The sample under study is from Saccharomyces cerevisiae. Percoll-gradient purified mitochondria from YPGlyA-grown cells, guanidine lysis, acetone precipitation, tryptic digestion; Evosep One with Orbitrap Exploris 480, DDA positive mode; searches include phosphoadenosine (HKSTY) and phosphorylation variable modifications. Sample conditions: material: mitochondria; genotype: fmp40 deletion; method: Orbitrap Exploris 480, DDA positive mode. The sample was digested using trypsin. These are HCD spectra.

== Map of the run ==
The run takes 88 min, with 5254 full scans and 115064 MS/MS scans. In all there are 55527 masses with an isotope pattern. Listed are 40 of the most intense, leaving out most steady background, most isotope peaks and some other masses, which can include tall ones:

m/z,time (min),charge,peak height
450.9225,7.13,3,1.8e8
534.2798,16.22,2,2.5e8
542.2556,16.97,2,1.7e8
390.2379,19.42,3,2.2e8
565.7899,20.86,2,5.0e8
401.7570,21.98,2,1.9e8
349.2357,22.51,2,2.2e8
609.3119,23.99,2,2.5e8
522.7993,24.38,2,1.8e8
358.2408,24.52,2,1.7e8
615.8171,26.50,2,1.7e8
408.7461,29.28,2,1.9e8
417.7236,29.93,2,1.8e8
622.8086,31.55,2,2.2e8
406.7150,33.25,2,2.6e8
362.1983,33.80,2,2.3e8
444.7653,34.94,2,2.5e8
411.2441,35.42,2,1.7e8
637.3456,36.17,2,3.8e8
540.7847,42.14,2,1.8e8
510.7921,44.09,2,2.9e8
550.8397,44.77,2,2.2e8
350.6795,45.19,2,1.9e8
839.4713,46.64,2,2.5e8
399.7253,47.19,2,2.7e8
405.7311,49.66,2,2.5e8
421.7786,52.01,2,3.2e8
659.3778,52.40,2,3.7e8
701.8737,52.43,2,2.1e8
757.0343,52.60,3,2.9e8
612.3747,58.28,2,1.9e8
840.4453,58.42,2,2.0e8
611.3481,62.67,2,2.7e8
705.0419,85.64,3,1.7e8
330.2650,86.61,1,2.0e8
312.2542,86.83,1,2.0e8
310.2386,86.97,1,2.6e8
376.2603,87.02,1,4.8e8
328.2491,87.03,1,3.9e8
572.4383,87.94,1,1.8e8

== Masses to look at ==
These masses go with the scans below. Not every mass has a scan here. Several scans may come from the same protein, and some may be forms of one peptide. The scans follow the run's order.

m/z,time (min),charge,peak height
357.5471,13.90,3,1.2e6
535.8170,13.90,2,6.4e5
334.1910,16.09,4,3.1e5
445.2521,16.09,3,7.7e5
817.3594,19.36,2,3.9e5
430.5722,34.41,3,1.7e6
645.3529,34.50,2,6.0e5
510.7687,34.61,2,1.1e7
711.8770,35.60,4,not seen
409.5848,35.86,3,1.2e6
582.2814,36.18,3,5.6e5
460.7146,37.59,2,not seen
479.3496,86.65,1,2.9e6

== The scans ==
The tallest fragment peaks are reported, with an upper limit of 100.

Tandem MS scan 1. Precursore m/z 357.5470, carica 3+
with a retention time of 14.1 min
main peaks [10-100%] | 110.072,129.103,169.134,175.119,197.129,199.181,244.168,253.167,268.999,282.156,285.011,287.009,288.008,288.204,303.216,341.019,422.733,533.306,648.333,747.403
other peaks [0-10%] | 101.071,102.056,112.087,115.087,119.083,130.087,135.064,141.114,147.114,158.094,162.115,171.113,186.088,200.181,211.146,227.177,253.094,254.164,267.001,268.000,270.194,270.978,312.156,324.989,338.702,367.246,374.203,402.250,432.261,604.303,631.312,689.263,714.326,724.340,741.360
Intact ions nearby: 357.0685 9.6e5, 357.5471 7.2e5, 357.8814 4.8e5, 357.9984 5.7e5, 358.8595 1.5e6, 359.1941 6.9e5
Possible identities:
1) LIPVDTEKR (0.99)
Protein: Cytochrome c oxidase assembly protein COX11, mitochondrial (COX11, P19516)
Matched peaks: 175.119 y1, 303.216 y2, 432.261 y3, 533.306 y4, 648.333 y5, 747.403 y6, 374.203 y6^2+, 422.733 y7^2+, 282.156 y7^3+, 227.177 b2, 158.094 y1-17, 631.312 y5-17, 199.181 a2, 312.156 internal-PVD, 102.056 E immonium, 112.087 R-17 immonium

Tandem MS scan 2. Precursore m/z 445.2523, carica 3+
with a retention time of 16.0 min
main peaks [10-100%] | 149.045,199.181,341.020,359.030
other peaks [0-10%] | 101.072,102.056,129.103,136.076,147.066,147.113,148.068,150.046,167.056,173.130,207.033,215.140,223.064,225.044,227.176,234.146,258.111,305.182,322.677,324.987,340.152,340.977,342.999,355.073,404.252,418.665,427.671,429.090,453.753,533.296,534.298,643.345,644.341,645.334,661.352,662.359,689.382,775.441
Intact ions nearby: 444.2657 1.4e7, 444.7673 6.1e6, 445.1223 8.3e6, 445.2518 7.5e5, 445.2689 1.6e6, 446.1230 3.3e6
Possible identities:
1) GKEIPYELEKK (0.90)
Protein: Serine hydroxymethyltransferase, mitochondrial (SHM1, P37292)
Matched peaks: 147.113 y1, 404.252 y3, 453.753 y7^2+, 129.103 y1-18, 102.056 E immonium, 136.076 Y immonium

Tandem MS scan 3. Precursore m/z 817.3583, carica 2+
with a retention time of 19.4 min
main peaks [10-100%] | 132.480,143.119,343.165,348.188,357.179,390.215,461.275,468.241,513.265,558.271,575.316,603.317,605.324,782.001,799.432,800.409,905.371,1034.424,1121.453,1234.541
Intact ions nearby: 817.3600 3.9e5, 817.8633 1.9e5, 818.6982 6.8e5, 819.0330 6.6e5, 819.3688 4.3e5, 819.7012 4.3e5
Possible identities:
1) GLDNLSEGNDNDNTR (0.90)
Protein: ULP1-interacting protein 4 (UIP4, Q08926)
Matched peaks: 390.215 y3, 905.371 y8, 1034.424 y9, 1121.453 y10, 1234.541 y11, 513.265 b5, 143.119 a2, 343.165 internal-LDN

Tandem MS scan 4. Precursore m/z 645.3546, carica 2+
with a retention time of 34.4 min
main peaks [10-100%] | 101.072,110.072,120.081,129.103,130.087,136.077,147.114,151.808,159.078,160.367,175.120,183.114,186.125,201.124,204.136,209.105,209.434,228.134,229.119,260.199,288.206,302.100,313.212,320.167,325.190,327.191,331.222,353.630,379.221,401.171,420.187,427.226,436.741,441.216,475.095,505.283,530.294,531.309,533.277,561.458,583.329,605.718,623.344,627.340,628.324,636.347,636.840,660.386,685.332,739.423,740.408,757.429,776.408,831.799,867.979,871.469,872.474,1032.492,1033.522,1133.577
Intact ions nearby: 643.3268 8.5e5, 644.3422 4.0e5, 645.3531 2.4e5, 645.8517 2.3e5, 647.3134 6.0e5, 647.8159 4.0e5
Possible identities:
1) TGFGGIPITDRR (0.99)
Protein: Cytochrome c oxidase assembly protein COX11, mitochondrial (COX11, P19516)
Matched peaks: 175.120 y1, 331.222 y2, 660.386 y5, 757.429 y6, 379.221 y6^2+, 159.078 b2, 420.187 b5, 533.277 b6, 313.212 y2-18, 739.423 y6-18, 740.408 y6-17, 505.283 a6, 636.347 p-18^2+, 636.840 p-17^2+, 228.134 internal-GGI, 325.190 internal-GGIP, 120.081 F immonium

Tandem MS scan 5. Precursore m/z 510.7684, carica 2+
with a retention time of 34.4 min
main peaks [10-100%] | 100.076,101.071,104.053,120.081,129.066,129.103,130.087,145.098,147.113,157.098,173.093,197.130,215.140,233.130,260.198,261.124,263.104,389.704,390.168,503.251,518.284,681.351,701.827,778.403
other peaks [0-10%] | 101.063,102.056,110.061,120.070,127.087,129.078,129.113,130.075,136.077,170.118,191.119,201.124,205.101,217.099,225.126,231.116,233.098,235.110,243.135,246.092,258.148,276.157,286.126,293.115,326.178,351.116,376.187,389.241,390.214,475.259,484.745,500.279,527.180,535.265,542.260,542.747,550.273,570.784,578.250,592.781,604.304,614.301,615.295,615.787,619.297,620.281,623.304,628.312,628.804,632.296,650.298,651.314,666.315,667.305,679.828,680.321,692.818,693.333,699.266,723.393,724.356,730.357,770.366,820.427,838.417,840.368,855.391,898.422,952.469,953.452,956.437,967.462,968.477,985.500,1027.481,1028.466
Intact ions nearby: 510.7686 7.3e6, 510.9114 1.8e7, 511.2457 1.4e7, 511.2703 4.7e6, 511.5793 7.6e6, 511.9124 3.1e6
Possible identities:
1) EIPYELEK (0.99)
Protein: Serine hydroxymethyltransferase, mitochondrial (SHM1, P37292)
Matched peaks: 147.113 y1, 276.157 y2, 389.241 y3, 518.284 y4, 681.351 y5, 778.403 y6, 389.704 y6^2+, 243.135 b2, 503.251 b4, 632.296 b5, 129.103 y1-18, 130.087 y1-17, 258.148 y2-18, 500.279 y4-18, 225.126 b2-18, 102.056 a1, 215.140 a2, 475.259 a4, 604.304 a5, 390.168 internal-PYE, 136.077 Y immonium

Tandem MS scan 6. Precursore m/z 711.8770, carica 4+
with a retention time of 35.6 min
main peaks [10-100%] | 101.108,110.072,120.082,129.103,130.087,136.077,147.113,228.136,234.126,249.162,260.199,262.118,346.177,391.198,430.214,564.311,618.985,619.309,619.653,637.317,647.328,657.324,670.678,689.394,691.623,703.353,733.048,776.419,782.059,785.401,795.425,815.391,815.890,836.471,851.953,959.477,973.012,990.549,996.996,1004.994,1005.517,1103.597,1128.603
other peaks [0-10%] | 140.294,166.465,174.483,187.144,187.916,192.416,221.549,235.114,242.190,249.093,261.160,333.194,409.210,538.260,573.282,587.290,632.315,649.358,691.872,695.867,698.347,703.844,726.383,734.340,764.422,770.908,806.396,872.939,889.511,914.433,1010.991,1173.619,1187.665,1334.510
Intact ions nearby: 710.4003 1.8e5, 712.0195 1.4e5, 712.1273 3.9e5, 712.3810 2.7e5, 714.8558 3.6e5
Possible identities:
1) KINFSVFPGHQGGPHNHTIGAM[Oxidation]AVALK (0.99)
Protein: Serine hydroxymethyltransferase, mitochondrial (SHM1, P37292)
Matched peaks: 147.113 y1, 260.199 y2, 776.419 y8, 889.511 y9, 795.425 y16^2+, 1004.994 y20^2+, 242.190 b2, 689.394 b6, 836.471 b7, 990.549 b9, 564.311 b10^2+, 573.282 b16^3+, 618.985 b17^3+, 733.048 b21^3+, 782.059 b22^3+, 129.103 y1-18, 130.087 y1-17, 973.012 y20-64^2+, 101.108 a1, 110.072 H immonium, 120.082 F immonium

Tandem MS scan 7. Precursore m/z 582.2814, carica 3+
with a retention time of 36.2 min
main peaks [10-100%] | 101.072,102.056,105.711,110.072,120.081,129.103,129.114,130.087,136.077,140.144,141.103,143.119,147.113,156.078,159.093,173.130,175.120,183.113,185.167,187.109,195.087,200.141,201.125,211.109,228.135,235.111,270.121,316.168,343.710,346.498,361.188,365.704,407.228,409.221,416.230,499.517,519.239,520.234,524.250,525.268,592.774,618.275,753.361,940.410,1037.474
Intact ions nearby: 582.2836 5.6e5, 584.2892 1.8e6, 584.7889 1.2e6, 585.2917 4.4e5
Possible identities:
1) INFSVFPGHQGGPHNH (0.90)
Protein: Serine hydroxymethyltransferase, mitochondrial (SHM1, P37292) (or a close relative)
Matched peaks: 156.078 y1, 270.121 y2, 618.275 y6, 940.410 y9, 1037.474 y10, 519.239 y10^2+, 592.774 y11^2+, 228.135 b2, 211.109 b2-17, 200.141 a2, 187.109 internal-SV, 195.087 internal-GH, 235.111 internal-FS, 101.072 Q immonium, 110.072 H immonium, 120.081 F immonium

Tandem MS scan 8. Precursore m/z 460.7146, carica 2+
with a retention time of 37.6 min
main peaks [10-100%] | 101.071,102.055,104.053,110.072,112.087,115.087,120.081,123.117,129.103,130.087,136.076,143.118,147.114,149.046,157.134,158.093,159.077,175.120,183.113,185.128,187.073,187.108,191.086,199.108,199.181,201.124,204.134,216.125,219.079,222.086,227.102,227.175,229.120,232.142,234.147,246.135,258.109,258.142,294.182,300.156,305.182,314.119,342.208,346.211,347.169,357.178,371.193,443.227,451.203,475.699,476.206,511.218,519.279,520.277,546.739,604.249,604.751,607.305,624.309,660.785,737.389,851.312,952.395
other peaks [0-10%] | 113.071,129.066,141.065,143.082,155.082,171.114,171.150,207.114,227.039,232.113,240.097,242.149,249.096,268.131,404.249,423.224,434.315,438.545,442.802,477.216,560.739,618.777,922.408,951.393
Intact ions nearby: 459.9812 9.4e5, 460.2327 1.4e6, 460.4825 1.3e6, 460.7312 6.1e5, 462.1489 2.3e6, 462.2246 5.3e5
Possible identities:
1) [Gln->pyro-Glu]-QAMSPEFK (0.99)
Protein: Serine hydroxymethyltransferase, mitochondrial (SHM1, P37292)
Matched peaks: 147.114 y1, 294.182 y2, 423.224 y3, 520.277 y4, 607.305 y5, 314.119 b3, 129.103 y1-18, 130.087 y1-17, 155.082 a2, 101.071 Q immonium, 102.055 E immonium, 104.053 M immonium, 120.081 F immonium

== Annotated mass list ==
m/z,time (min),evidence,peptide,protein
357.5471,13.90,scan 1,LIPVDTEKR,COX11
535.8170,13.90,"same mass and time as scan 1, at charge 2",LIPVDTEKR,COX11
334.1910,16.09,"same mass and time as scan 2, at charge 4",GKEIPYELEKK,SHM1
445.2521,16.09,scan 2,GKEIPYELEKK,SHM1
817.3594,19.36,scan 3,GLDNLSEGNDNDNTR,UIP4
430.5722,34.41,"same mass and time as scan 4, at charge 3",TGFGGIPITDRR,COX11
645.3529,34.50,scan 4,TGFGGIPITDRR,COX11
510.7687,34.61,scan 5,EIPYELEK,SHM1
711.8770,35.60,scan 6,KINFSVFPGHQGGPHNHTIGAM[Oxidation]AVALK,SHM1
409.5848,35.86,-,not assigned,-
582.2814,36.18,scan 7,INFSVFPGHQGGPHNH,SHM1 (or a close relative)
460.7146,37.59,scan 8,[Gln->pyro-Glu]-QAMSPEFK,SHM1
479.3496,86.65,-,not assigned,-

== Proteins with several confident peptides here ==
- Scans 1 and 4: 2 peptides of Cytochrome c oxidase assembly protein COX11, mitochondrial (COX11, P19516). These scans cover residues 114-125 and 132-140 of its 300 residues.
- Scans 2, 5, 6, 7 and 8: 5 peptides of Serine hydroxymethyltransferase, mitochondrial (SHM1, P37292). These scans cover residues 288-332 of its 490 residues. 1 of the peptides could also come from a close relative.